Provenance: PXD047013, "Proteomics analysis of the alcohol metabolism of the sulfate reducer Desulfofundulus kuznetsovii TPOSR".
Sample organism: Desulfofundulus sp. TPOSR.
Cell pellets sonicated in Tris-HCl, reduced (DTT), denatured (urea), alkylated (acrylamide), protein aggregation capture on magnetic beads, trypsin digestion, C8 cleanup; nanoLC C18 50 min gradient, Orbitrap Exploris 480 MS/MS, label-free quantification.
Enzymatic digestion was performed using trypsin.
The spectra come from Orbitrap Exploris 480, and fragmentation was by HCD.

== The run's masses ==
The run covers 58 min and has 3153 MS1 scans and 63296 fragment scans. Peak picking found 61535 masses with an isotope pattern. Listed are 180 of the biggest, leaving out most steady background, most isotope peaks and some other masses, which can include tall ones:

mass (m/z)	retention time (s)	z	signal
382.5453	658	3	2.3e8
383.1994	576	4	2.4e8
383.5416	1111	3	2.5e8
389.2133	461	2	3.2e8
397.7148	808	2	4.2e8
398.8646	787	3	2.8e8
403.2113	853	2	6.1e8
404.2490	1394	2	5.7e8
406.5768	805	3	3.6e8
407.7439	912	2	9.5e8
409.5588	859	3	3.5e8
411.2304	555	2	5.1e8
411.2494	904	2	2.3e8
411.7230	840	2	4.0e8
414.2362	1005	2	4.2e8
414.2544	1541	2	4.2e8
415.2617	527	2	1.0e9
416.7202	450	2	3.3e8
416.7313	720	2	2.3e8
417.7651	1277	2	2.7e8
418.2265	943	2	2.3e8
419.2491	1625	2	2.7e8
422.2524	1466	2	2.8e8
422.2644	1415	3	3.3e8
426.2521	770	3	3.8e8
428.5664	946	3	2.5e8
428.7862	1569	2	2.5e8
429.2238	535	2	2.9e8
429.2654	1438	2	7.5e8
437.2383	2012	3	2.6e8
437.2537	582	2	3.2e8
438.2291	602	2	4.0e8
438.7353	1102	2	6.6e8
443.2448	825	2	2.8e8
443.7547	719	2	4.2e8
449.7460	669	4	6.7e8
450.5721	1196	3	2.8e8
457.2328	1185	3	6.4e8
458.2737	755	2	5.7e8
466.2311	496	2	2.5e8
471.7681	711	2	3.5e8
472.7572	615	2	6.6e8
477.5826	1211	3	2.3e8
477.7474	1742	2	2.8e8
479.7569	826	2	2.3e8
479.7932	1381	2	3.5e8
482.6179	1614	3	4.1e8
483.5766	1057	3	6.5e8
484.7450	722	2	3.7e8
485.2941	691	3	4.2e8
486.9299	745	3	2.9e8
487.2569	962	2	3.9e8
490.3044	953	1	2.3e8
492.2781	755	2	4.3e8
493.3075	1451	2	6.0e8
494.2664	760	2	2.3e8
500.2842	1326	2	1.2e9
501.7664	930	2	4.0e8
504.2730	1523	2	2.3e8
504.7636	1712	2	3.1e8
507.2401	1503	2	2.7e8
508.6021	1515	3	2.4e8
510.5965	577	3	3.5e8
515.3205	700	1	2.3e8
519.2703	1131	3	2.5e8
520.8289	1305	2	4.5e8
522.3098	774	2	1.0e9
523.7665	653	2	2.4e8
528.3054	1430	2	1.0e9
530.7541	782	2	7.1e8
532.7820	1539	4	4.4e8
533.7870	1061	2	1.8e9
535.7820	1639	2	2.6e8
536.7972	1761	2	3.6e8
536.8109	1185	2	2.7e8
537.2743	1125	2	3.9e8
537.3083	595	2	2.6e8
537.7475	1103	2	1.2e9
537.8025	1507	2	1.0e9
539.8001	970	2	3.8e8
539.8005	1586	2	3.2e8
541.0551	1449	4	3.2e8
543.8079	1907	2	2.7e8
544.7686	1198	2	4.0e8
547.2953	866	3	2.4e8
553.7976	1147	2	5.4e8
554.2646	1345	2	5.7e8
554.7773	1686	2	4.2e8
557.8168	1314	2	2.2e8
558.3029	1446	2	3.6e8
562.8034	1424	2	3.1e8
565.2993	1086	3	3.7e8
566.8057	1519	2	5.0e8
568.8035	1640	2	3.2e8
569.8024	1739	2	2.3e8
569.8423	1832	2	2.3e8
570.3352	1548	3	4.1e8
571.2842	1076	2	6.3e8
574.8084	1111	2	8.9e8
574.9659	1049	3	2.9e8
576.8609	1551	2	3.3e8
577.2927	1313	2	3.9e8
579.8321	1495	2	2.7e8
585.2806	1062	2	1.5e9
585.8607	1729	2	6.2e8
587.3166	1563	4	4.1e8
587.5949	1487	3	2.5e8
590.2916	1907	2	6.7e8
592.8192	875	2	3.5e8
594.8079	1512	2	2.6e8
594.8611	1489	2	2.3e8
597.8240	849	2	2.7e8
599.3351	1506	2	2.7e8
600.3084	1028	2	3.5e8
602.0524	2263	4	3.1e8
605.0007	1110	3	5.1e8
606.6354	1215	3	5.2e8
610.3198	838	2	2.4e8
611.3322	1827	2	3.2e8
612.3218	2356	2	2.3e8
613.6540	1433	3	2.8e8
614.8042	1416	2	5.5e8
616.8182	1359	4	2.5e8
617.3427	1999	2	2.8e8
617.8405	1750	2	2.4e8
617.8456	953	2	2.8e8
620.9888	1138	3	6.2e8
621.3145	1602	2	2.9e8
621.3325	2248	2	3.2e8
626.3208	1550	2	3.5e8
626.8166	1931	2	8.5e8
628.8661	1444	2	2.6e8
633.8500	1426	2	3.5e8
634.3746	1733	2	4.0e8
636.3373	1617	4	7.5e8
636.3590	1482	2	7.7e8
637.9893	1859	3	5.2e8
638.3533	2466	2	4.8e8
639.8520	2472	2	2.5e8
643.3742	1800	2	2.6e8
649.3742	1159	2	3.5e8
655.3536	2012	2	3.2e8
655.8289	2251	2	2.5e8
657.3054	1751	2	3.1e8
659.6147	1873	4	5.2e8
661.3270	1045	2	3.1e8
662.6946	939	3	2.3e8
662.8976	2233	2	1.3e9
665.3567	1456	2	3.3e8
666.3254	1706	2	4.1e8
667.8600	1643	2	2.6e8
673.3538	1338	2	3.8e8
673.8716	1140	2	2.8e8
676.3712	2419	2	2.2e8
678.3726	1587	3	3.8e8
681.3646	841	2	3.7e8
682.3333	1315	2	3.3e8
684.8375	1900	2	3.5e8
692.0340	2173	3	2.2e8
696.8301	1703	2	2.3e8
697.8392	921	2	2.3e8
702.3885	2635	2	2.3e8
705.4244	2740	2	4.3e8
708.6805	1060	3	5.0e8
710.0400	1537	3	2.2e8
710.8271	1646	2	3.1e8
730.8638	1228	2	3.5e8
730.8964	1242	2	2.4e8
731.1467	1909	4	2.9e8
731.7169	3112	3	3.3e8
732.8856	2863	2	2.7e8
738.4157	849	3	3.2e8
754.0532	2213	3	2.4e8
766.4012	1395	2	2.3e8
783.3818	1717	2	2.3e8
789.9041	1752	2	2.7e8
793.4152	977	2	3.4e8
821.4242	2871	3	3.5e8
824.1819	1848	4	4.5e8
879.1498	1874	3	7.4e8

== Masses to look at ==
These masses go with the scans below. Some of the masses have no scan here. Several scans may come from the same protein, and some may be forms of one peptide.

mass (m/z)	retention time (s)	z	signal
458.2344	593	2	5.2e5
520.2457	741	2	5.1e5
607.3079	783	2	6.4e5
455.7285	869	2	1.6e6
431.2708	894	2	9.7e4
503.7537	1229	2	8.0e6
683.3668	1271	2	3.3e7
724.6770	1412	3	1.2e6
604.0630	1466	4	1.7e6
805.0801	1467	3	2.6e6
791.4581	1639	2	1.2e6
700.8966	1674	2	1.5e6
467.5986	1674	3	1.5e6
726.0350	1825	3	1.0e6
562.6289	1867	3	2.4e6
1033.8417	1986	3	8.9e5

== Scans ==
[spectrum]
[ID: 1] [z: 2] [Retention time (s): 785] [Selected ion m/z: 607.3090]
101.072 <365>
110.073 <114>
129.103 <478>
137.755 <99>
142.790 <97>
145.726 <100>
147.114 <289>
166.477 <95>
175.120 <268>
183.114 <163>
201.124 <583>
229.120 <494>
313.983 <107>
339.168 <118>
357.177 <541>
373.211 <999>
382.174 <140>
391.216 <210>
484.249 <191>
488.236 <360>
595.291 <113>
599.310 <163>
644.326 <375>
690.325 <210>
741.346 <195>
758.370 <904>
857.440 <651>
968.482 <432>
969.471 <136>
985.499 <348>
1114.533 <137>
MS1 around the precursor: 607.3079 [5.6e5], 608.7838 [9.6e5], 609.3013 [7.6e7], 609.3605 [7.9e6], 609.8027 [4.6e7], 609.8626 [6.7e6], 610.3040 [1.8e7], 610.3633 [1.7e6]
ID: VEQVNGVDPEK
Confidence: firm
Runners-up: none found
From: Transcription termination factor Rho (rho, A0A1M6KCL8, Desulfofundulus thermosubterraneus)
Peak annotations: y3 at 373.211, y7 at 758.370, y8 at 857.440, a2 at 201.124, b3 at 357.177, b2 at 229.120, y1-H2O at 129.103, y9-NH3 at 968.482, y6 at 644.326, immonium Q at 101.072, y4 at 488.236, y9 at 985.499, y1 at 147.114, y7-NH3 at 741.346, y9-H2O 2+ at 484.249, y10 at 1114.533, b3-H2O at 339.168

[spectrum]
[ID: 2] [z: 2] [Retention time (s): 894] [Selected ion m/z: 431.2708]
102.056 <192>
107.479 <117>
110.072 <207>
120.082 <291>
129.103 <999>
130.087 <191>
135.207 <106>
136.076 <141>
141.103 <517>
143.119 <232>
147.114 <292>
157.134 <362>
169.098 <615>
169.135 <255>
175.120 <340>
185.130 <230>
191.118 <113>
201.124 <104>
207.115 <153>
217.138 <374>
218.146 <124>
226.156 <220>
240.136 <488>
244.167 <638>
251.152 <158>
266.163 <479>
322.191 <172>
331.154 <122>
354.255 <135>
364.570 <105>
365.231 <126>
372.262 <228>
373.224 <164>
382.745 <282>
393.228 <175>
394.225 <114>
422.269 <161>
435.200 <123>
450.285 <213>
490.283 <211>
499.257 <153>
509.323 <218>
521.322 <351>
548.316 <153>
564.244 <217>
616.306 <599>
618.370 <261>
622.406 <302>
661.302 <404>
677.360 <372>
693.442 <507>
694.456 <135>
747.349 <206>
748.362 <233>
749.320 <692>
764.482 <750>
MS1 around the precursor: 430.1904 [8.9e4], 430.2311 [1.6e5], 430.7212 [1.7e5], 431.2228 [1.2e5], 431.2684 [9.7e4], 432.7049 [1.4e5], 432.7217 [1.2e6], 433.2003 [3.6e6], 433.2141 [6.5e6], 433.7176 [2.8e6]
ID: PAALHKPK
Confidence: firm
Runners-up: none found
From: Transcription termination factor Rho (rho, A0A1M6KCL8, Desulfofundulus thermosubterraneus)
Peak annotations: y1-H2O at 129.103, y7 at 764.482, y2 at 244.167, b2 at 169.098, a2 at 141.103, y6 at 693.442, b3 at 240.136, y5 at 622.406, y1 at 147.114, y7 2+ at 382.745, b6 at 618.370, y3 at 372.262, y2-H2O at 226.156, y4 at 509.323, int ALHK at 450.285, b5 at 490.283, immonium H at 110.072, y1-NH3 at 130.087, int AALH at 393.228, int ALH at 322.191, parent-H2O 2+ at 422.269

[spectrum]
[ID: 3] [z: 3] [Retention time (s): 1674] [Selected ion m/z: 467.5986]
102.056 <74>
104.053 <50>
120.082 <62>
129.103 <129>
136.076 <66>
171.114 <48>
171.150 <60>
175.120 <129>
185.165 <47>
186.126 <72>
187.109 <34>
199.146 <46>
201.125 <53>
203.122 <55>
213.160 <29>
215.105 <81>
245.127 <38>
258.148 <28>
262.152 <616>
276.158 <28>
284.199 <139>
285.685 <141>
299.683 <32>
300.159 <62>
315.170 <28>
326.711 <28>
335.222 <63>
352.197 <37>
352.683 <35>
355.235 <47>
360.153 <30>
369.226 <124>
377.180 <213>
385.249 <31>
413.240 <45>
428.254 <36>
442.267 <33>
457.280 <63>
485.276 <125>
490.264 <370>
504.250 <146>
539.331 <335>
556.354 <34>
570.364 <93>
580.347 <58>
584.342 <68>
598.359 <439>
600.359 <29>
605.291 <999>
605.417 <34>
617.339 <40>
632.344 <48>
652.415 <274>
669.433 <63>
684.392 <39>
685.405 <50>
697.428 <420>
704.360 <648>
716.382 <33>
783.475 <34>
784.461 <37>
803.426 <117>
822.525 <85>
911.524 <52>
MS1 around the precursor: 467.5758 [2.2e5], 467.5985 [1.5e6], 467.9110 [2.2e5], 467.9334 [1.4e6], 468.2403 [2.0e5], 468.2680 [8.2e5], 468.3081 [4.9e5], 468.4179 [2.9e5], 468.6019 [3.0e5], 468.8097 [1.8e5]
ID: GKEGLLVVDLDSR
Confidence: firm
Runners-up: none found
From: Predicted amidohydrolase (SAMN02745219_02500, A0A1M6J4A2, Desulfofundulus thermosubterraneus)
Peak annotations: y5 at 605.291, y6 at 704.360, y2 at 262.152, b6 at 598.359, b7 at 697.428, y4 at 490.264, y3 at 377.180, int GLL at 284.199, y1 at 175.120, b5 at 485.276, y7 at 803.426, a6 at 570.364, int VD at 215.105, immonium E at 102.056, b2 at 186.126, a7 at 669.433, a5 at 457.280, int EGL at 300.159, int VV-CO at 171.150, b6-H2O at 580.347, b9 at 911.524, int GL at 171.114, int LV-CO at 185.165, int VV at 199.146, int EGLL at 413.240, y2-NH3 at 245.127, int KEGL at 428.254, y6 2+ at 352.683, int VD-CO at 187.109, b6 2+ at 299.683, y3-NH3 at 360.153, int LV at 213.160, b3 at 315.170, int KE at 258.148
Apparently also in the isolation window: KIAELEVLPMEK (3+, m/z 467.27): y2 at 276.158, b4 at 442.267, y4 at 504.250, y5 at 617.339, b6 at 684.392

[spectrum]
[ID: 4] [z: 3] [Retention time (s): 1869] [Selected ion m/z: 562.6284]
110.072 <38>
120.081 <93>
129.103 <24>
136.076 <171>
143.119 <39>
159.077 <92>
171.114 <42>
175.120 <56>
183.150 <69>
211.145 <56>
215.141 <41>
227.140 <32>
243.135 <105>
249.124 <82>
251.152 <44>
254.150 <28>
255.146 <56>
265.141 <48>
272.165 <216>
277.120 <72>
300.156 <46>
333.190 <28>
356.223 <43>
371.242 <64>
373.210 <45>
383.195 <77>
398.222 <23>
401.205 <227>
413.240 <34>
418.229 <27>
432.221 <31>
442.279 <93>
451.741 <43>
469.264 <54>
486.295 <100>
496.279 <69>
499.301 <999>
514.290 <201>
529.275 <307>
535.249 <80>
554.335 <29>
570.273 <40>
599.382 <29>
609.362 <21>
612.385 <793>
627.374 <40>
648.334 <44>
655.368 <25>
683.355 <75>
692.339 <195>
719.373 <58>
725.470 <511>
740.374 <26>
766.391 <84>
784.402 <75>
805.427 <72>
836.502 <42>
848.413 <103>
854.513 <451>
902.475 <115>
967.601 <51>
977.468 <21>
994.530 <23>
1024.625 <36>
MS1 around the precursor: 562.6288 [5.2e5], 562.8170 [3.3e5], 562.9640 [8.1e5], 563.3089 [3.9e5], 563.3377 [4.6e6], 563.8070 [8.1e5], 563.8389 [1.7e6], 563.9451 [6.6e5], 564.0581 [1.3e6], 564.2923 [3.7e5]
ID: LHFDGLTPLYPQER
Confidence: firm
Runners-up: none found
From: Transcription termination factor Rho (rho, A0A1M6KCL8, Desulfofundulus thermosubterraneus) (or a close relative)
Peak annotations: y4 at 529.275, y5 at 692.339, immonium Y at 136.076, y7 at 902.475, immonium F at 120.081, b7-H2O at 766.391, b6 at 683.355, b7 at 784.402, y6 at 805.427, y1 at 175.120, y4 2+ at 265.141, b2 at 251.152, y7 2+ at 451.741, b5 at 570.273, immonium H at 110.072, y3 at 432.221, b3 at 398.222, b9 at 994.530

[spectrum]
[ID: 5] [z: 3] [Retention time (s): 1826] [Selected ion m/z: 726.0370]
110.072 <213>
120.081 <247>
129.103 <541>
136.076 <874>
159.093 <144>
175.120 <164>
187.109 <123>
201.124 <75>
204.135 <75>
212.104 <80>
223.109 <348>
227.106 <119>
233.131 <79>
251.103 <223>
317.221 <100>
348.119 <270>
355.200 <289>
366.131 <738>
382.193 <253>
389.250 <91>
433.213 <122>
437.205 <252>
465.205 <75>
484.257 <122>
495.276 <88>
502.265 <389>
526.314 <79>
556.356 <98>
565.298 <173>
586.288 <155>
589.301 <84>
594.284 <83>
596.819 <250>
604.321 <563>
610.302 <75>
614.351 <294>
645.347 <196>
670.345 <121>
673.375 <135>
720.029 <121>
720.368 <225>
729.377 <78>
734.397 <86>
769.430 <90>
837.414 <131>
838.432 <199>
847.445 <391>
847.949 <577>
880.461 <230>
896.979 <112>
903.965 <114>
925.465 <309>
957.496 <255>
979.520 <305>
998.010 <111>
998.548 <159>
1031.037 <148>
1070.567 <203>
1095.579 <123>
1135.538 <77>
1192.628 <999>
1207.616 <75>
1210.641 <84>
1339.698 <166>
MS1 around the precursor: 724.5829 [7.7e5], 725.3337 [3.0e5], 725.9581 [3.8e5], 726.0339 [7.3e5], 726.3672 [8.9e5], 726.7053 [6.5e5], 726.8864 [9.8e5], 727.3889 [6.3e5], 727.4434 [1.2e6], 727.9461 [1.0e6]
ID: unassigned
Some peaks fit a peptide that may have been co-isolated: IMHIDIDPAEIGK (2+, m/z 726.39): y2 at 204.135, y3 at 317.221, b3 at 382.193, b4 at 495.276, b5 at 610.302, y6 at 614.351, y7 at 729.377, y10 at 1070.567, b10 at 1135.538

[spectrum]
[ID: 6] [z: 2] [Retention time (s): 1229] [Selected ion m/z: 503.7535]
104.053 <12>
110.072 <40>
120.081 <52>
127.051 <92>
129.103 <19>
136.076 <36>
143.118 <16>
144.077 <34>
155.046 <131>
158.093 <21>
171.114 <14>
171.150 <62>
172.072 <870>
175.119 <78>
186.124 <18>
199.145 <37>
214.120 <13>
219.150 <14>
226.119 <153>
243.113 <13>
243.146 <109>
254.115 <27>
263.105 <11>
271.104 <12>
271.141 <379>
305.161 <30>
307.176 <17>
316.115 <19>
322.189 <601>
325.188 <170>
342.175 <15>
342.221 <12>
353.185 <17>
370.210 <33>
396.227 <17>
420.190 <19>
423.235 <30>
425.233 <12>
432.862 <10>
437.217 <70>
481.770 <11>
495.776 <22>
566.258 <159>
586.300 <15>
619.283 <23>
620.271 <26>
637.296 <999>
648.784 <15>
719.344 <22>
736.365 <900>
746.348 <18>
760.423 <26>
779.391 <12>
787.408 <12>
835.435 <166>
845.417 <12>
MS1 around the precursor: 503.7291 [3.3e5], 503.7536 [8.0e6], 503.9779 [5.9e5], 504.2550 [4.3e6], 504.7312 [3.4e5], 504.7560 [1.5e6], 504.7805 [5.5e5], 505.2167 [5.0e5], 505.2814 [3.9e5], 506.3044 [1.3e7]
ID: GNVVAEDFR
Confidence: firm
Runners-up: none found
From: Predicted amidohydrolase (SAMN02745219_02500, A0A1M6J4A2, Desulfofundulus thermosubterraneus)
Peak annotations: y5 at 637.296, y6 at 736.365, b2 at 172.072, y2 at 322.189, b3 at 271.141, y7 at 835.435, y4 at 566.258, b2-NH3 at 155.046, a3 at 243.146, y1 at 175.119, y3 at 437.217, int VV-CO at 171.150, immonium F at 120.081, int VV at 199.145, a2 at 144.077, b4 at 370.210, y2-NH3 at 305.161, b5-H2O at 423.235, b3-NH3 at 254.115, y5-NH3 at 620.271, y5-H2O at 619.283, y6-NH3 at 719.344, y1-NH3 at 158.093, y3-NH3 at 420.190, int AED at 316.115, int NV-CO at 186.124, b4-NH3 at 353.185, int VA-CO at 143.118, int VA at 171.114, int NV at 214.120, int DF at 263.105

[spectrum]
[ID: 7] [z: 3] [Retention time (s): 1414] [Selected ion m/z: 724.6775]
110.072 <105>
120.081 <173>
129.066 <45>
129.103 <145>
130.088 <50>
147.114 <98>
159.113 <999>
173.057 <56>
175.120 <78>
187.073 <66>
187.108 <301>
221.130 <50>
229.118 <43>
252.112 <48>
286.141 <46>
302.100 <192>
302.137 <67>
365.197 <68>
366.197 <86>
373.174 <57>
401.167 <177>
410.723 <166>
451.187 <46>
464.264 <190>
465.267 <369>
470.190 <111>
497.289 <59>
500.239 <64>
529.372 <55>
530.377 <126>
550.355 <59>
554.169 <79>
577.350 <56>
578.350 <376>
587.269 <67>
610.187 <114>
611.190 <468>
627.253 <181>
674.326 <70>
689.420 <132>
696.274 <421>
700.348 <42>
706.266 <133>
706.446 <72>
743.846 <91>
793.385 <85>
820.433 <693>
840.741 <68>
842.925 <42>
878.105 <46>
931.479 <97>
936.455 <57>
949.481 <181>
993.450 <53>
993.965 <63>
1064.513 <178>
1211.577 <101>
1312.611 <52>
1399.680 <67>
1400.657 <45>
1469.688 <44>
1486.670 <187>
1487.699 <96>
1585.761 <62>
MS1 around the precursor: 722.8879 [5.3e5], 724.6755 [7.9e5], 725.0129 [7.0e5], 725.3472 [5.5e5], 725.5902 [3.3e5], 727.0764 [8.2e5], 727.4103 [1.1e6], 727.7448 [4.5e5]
ID: SVDGEVVSSTFDEPPENHVK
Confidence: firm
Runners-up: none found
From: Transcription termination factor Rho (rho, A0A1M6KCL8, Desulfofundulus thermosubterraneus)
Peak annotations: a2 at 159.113, y7 at 820.433, b2 at 187.108, int DGE at 302.100, y13 at 1486.670, y8 at 949.481, y9 at 1064.513, int VDGE at 401.167, immonium F at 120.081, y7 2+ at 410.723, y1-H2O at 129.103, b5-H2O at 470.190, immonium H at 110.072, y10 at 1211.577, y1 at 147.114, y8-H2O at 931.479, y13 2+ at 743.846, y14 2+ at 793.385, int PPENHV at 674.326, b6 at 587.269, y12 at 1399.680, b3 at 302.137, int GE at 187.073, y14 at 1585.761, y4 at 497.289, int DG at 173.057, y18 2+ at 993.450, y11 at 1312.611, y1-NH3 at 130.088, int NH at 252.112, int GEV at 286.141, int STFD at 451.187, y13-NH3 at 1469.688, int EV at 229.118, y15 2+ at 842.925

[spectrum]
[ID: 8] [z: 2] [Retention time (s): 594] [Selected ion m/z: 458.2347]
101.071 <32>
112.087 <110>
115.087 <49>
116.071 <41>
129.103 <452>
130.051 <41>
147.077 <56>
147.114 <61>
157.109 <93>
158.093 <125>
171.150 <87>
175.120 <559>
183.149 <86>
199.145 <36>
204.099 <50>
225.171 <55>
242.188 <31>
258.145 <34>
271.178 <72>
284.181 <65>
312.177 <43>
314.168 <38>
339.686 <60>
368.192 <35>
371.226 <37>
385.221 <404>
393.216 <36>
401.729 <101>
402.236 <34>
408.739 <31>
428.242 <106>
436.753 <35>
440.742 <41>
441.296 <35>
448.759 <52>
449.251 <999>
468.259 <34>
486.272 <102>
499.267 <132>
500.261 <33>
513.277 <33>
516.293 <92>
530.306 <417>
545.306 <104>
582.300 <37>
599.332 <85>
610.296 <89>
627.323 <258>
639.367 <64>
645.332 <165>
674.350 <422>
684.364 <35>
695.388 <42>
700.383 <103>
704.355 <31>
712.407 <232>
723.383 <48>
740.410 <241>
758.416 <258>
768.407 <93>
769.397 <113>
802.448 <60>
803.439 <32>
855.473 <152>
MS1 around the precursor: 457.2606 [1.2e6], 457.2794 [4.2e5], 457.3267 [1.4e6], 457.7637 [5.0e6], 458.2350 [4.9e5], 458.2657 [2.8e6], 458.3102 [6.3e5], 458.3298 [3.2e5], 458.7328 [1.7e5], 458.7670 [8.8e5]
ID: RDITPEGQ
Confidence: tentative
Runners-up: none found
From: Transcription termination factor Rho (rho, A0A1M6KCL8, Desulfofundulus thermosubterraneus), if the peptide is right
Peak annotations: b3 at 385.221, b7 at 769.397, immonium R-NH3 at 112.087, b4 at 486.272, y1 at 147.077, y2 at 204.099, y1-NH3 at 130.051, b3-NH3 at 368.192, b4-H2O at 468.259, immonium Q at 101.071

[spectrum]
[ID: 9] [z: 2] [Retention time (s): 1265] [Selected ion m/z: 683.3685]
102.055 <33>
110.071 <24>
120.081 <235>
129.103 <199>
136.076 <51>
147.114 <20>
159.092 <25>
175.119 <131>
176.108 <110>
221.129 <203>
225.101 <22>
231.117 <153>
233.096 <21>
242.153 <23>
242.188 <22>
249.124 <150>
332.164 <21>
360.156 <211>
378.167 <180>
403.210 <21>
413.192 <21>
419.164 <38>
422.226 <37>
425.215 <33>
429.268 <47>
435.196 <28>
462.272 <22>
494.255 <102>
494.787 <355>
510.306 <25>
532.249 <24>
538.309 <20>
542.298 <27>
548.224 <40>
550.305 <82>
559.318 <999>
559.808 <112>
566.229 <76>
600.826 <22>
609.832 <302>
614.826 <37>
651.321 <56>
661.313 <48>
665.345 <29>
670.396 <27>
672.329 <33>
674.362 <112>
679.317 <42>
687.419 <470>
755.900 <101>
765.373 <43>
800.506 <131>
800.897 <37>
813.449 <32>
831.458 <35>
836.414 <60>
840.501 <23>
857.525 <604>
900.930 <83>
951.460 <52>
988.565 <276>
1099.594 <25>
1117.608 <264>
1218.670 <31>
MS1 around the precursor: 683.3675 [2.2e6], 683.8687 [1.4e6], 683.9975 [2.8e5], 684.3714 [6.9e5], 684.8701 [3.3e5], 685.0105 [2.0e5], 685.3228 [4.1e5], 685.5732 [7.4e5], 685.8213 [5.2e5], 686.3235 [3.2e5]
ID: no peptide assigned

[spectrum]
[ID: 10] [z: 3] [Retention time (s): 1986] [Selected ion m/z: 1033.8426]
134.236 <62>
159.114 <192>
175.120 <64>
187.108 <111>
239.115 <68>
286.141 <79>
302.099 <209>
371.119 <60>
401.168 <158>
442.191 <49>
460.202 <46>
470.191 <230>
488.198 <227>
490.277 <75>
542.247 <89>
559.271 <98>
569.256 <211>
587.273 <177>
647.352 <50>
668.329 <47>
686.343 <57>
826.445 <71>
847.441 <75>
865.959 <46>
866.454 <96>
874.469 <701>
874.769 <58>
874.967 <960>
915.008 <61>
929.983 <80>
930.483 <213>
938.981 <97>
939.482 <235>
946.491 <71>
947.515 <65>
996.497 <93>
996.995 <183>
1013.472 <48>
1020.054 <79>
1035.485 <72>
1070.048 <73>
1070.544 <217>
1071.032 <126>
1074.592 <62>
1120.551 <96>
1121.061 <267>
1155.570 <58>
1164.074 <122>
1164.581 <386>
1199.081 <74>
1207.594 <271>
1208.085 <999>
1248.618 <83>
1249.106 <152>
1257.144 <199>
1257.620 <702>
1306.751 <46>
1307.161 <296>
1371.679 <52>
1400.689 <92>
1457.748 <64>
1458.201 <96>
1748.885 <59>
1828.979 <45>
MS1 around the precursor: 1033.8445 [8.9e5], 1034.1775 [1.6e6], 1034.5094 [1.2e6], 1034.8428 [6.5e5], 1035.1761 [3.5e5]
Compared with scan 7, the neutral mass is about 927.50 Da heavier. The peaks in common include that scan's b2 and b6. Moved by the same mass, divided by the ion's charge: scan 7's y1 to 1074.592 (y9 here), y7 2+ to 874.469 (y15 2+ here), y13 2+ to 1207.594 (y21 2+ here), y14 2+ to 1257.144 (y22 2+ here).
ID: SVDGEVVSSTFDEPPENHVKVAEMVLER
Confidence: firm
Runners-up: none found
From: Transcription termination factor Rho (rho, A0A1M6KCL8, Desulfofundulus thermosubterraneus)
Peak annotations: y15 2+ isotope at 874.967, y15 2+ at 874.469, y21 2+ at 1207.594, b5-H2O at 470.191, b5 at 488.198, y16-NH3 2+ at 930.483, b6-H2O at 569.256, int DGE at 302.099, y22 2+ at 1257.144, a2 at 159.114, y17 2+ isotope at 996.995, b6 at 587.273, int VDGE at 401.168, y20 2+ at 1164.074, b2 at 187.108, a6 at 559.271, y16 2+ at 938.981, y19 2+ at 1120.551, y17 2+ at 996.497, y22-NH3 2+ at 1248.618, y16-H2O 2+ at 929.983, int GEV at 286.141, y7 at 847.441, y21-NH3 2+ at 1199.081, y18 2+ at 1070.048, y8 at 946.491, y1 at 175.120, y9 at 1074.592, y20-NH3 2+ at 1155.570, b7 at 686.343, y5 at 647.352, b19 2+ at 1013.472, b7-H2O at 668.329, a5 at 460.202, y15-NH3 2+ at 865.959

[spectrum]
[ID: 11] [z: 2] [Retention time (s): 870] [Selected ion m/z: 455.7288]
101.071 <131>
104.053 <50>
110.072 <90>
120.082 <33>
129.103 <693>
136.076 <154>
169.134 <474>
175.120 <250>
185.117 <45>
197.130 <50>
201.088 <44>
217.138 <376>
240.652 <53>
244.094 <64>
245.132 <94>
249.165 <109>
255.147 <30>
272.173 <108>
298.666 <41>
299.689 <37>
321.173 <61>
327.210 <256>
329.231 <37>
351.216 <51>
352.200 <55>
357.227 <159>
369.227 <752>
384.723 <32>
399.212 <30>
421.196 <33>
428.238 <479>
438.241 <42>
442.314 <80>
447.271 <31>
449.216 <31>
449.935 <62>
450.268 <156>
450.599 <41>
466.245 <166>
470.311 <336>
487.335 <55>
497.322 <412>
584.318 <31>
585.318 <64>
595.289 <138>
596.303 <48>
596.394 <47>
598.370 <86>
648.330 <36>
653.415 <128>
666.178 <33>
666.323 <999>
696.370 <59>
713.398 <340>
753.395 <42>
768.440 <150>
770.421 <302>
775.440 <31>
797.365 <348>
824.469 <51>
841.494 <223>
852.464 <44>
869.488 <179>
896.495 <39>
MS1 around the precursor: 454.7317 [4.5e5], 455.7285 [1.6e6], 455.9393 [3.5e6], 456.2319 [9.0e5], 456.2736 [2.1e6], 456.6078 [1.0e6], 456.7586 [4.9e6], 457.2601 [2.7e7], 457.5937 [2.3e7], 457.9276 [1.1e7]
ID: LMAEYQR
Confidence: firm
Runners-up: none found
From: tRNA (Adenine22-N1)-methyltransferase (SAMN02745219_03361, A0A1M6M861, Desulfofundulus thermosubterraneus)
Peak annotations: y5 at 666.323, a2 at 217.138, y6 at 797.365, y1 at 175.120, y3 at 466.245, immonium Y at 136.076, y4 at 595.289, immonium Q at 101.071, b2 at 245.132, immonium M at 104.053, y3-NH3 at 449.216

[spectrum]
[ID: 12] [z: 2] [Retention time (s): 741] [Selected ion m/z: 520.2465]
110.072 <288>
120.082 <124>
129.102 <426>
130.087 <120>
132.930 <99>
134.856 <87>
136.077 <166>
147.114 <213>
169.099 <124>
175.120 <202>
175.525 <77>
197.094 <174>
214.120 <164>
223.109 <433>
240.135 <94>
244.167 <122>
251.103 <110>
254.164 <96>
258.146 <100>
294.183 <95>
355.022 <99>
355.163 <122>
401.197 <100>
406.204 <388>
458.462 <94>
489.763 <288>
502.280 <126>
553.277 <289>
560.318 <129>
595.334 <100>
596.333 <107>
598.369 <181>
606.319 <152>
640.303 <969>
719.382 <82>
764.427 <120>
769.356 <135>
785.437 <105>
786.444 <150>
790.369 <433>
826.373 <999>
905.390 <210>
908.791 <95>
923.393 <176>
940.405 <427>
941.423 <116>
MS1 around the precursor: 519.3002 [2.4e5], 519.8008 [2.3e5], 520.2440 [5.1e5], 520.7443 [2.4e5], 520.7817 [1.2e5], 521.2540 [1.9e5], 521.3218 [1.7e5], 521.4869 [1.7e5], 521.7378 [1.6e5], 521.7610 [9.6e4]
ID: VNGESFSSGR
Confidence: firm
Runners-up: none found
From: DUF4350 domain-containing protein (SAMN02745219_00205, A0A1M6AN28, Desulfofundulus thermosubterraneus)
Peak annotations: y8 at 826.373, y6 at 640.303, y9 at 940.405, y4 at 406.204, y5 at 553.277, y1 at 175.120, y9-NH3 at 923.393, b2-NH3 at 197.094, b2 at 214.120, y7 at 769.356, immonium F at 120.082

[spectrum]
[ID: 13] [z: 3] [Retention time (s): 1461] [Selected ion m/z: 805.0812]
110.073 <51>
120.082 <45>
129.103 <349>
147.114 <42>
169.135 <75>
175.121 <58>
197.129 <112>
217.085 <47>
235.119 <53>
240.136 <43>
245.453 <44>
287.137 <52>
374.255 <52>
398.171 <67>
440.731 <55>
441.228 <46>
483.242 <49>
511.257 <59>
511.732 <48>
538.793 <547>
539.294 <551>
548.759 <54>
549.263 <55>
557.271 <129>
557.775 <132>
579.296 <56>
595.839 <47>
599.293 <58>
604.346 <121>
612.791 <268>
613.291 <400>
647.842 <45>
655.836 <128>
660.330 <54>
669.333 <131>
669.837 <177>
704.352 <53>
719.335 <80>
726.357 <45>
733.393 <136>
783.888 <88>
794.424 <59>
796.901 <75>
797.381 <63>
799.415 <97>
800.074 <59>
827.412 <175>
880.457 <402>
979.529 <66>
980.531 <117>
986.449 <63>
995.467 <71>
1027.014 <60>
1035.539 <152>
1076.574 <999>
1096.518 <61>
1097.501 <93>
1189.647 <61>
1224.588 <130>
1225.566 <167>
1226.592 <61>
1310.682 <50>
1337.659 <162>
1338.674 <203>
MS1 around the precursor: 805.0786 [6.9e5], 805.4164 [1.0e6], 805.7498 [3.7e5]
ID: SEKPHFTPGDQLPVFETEKAR
Confidence: firm
Runners-up: none found
From: Predicted amidohydrolase (SAMN02745219_02500, A0A1M6J4A2, Desulfofundulus thermosubterraneus)
Peak annotations: y9 at 1076.574, y9 2+ isotope at 539.294, y9 2+ at 538.793, y7 at 880.457, b11 2+ isotope at 613.291, b11 2+ at 612.791, b12 2+ isotope at 669.837, b7 at 827.412, b12 at 1337.659, y6 at 733.393, b12 2+ at 669.333, b11 at 1224.588, y5 at 604.346, int PV at 197.129, parent-NH3 3+ at 799.415, int PV-CO at 169.135, int PGDQ at 398.171, y8 at 979.529, b10 at 1096.518, y10 at 1189.647, int PGDQL at 511.257, y1 at 175.121, b5 at 579.296, y7 2+ at 440.731, b10 2+ isotope at 549.263, b12-H2O 2+ at 660.330, b10 2+ at 548.759, int PH at 235.119, y3 at 374.255, immonium H at 110.073, int PHFT at 483.242, b2 at 217.085, b6 at 726.357, immonium F at 120.082

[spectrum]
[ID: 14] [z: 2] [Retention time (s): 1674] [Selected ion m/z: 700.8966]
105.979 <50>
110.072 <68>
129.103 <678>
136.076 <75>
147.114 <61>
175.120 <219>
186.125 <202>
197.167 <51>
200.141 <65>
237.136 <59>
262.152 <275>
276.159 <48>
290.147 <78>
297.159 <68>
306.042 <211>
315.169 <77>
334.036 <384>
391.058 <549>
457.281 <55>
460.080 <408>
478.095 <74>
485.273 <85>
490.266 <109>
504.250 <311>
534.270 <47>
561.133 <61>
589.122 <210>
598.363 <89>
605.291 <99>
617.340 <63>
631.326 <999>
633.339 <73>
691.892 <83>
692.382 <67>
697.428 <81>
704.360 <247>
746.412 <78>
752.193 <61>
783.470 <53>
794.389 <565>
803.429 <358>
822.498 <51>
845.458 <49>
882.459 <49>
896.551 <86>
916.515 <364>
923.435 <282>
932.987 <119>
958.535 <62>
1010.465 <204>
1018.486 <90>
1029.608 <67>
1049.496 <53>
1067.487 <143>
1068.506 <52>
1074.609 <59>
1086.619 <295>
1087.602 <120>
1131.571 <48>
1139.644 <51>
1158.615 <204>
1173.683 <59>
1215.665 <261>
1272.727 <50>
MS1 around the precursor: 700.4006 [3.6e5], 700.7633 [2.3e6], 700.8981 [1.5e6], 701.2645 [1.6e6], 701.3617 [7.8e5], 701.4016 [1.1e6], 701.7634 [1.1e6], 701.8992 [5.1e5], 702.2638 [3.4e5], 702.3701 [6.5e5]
Same neutral mass as scan 3, at another charge and at about the same time. Recurring here: that scan's b6, b7, y1, y2, y4, y5, y6 and y7.
ID: GKEGLLVVDLDSR
Confidence: firm
Runners-up: none found
From: Predicted amidohydrolase (SAMN02745219_02500, A0A1M6J4A2, Desulfofundulus thermosubterraneus)
Peak annotations: y8 at 916.515, y7 at 803.429, y10 at 1086.619, y2 at 262.152, y11 at 1215.665, y6 at 704.360, y1 at 175.120, b2 at 186.125, y4 at 490.266, y5 at 605.291, b6 at 598.363, b5 at 485.273, parent-H2O 2+ at 691.892, b7 at 697.428, b3 at 315.169, b3-H2O at 297.159, y9 at 1029.608, parent-NH3 2+ at 692.382, a5 at 457.281, b11 at 1139.644
Apparently also in the isolation window: KIAELEVLPMEK (2+, m/z 700.40): y1 at 147.114, y2 at 276.159, y4 at 504.250, y5 at 617.340, b7 at 783.470, b8 at 896.551, y8 at 958.535, y10 at 1158.615

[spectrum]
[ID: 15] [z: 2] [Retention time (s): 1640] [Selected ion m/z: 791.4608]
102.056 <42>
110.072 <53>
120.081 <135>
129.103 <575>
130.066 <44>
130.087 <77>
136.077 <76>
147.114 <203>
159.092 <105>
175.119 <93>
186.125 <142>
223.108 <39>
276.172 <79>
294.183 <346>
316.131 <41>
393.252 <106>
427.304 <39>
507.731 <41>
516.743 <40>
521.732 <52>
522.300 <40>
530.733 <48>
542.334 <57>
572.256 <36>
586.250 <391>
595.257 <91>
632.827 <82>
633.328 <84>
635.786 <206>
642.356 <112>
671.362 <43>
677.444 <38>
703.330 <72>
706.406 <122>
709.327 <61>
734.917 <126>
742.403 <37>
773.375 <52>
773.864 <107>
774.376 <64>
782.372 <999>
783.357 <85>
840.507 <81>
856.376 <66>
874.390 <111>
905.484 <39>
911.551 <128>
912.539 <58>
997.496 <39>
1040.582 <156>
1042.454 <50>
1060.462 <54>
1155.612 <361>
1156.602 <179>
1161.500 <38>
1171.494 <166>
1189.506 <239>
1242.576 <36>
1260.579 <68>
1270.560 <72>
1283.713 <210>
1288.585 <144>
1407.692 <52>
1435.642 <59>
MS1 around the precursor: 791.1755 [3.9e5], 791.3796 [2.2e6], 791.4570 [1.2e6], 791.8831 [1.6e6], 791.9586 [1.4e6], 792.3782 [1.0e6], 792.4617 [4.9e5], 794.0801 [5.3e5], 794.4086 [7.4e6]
ID: unidentified

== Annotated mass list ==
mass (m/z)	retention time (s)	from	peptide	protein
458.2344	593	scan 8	RDITPEGQ (only a guess)	rho, if the peptide is right
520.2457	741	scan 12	VNGESFSSGR	DUF4350 domain-containing protein (A0A1M6AN28)
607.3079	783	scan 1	VEQVNGVDPEK	rho
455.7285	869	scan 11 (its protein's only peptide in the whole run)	LMAEYQR	tRNA (Adenine22-N1)-methyltransferase (A0A1M6M861) (rests on one peptide)
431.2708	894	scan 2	PAALHKPK	rho
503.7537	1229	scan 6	GNVVAEDFR	Predicted amidohydrolase (A0A1M6J4A2)
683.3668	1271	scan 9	no label	-
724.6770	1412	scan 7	SVDGEVVSSTFDEPPENHVK	rho
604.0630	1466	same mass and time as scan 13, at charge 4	SEKPHFTPGDQLPVFETEKAR	Predicted amidohydrolase (A0A1M6J4A2)
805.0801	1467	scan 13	SEKPHFTPGDQLPVFETEKAR	Predicted amidohydrolase (A0A1M6J4A2)
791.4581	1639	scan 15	no label	-
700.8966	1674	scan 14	GKEGLLVVDLDSR	Predicted amidohydrolase (A0A1M6J4A2)
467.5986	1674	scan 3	GKEGLLVVDLDSR	Predicted amidohydrolase (A0A1M6J4A2)
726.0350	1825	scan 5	no label	-
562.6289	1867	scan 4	LHFDGLTPLYPQER	rho (or a close relative)
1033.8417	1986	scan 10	SVDGEVVSSTFDEPPENHVKVAEMVLER	rho

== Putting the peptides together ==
- Scans 1, 2, 4, 7 and 10: 5 peptides of Transcription termination factor Rho (rho, A0A1M6KCL8, Desulfofundulus thermosubterraneus). These scans cover residues 104-114, 119-132, 207-234 and 276-283 of its 428 residues. 1 of the peptides could also come from a close relative. Scan 8 may belong here too.
- Scans 3, 6, 13 and 14: 3 peptides of Predicted amidohydrolase (SAMN02745219_02500, A0A1M6J4A2, Desulfofundulus thermosubterraneus). These scans cover residues 118-138 and 222-243 of its 280 residues.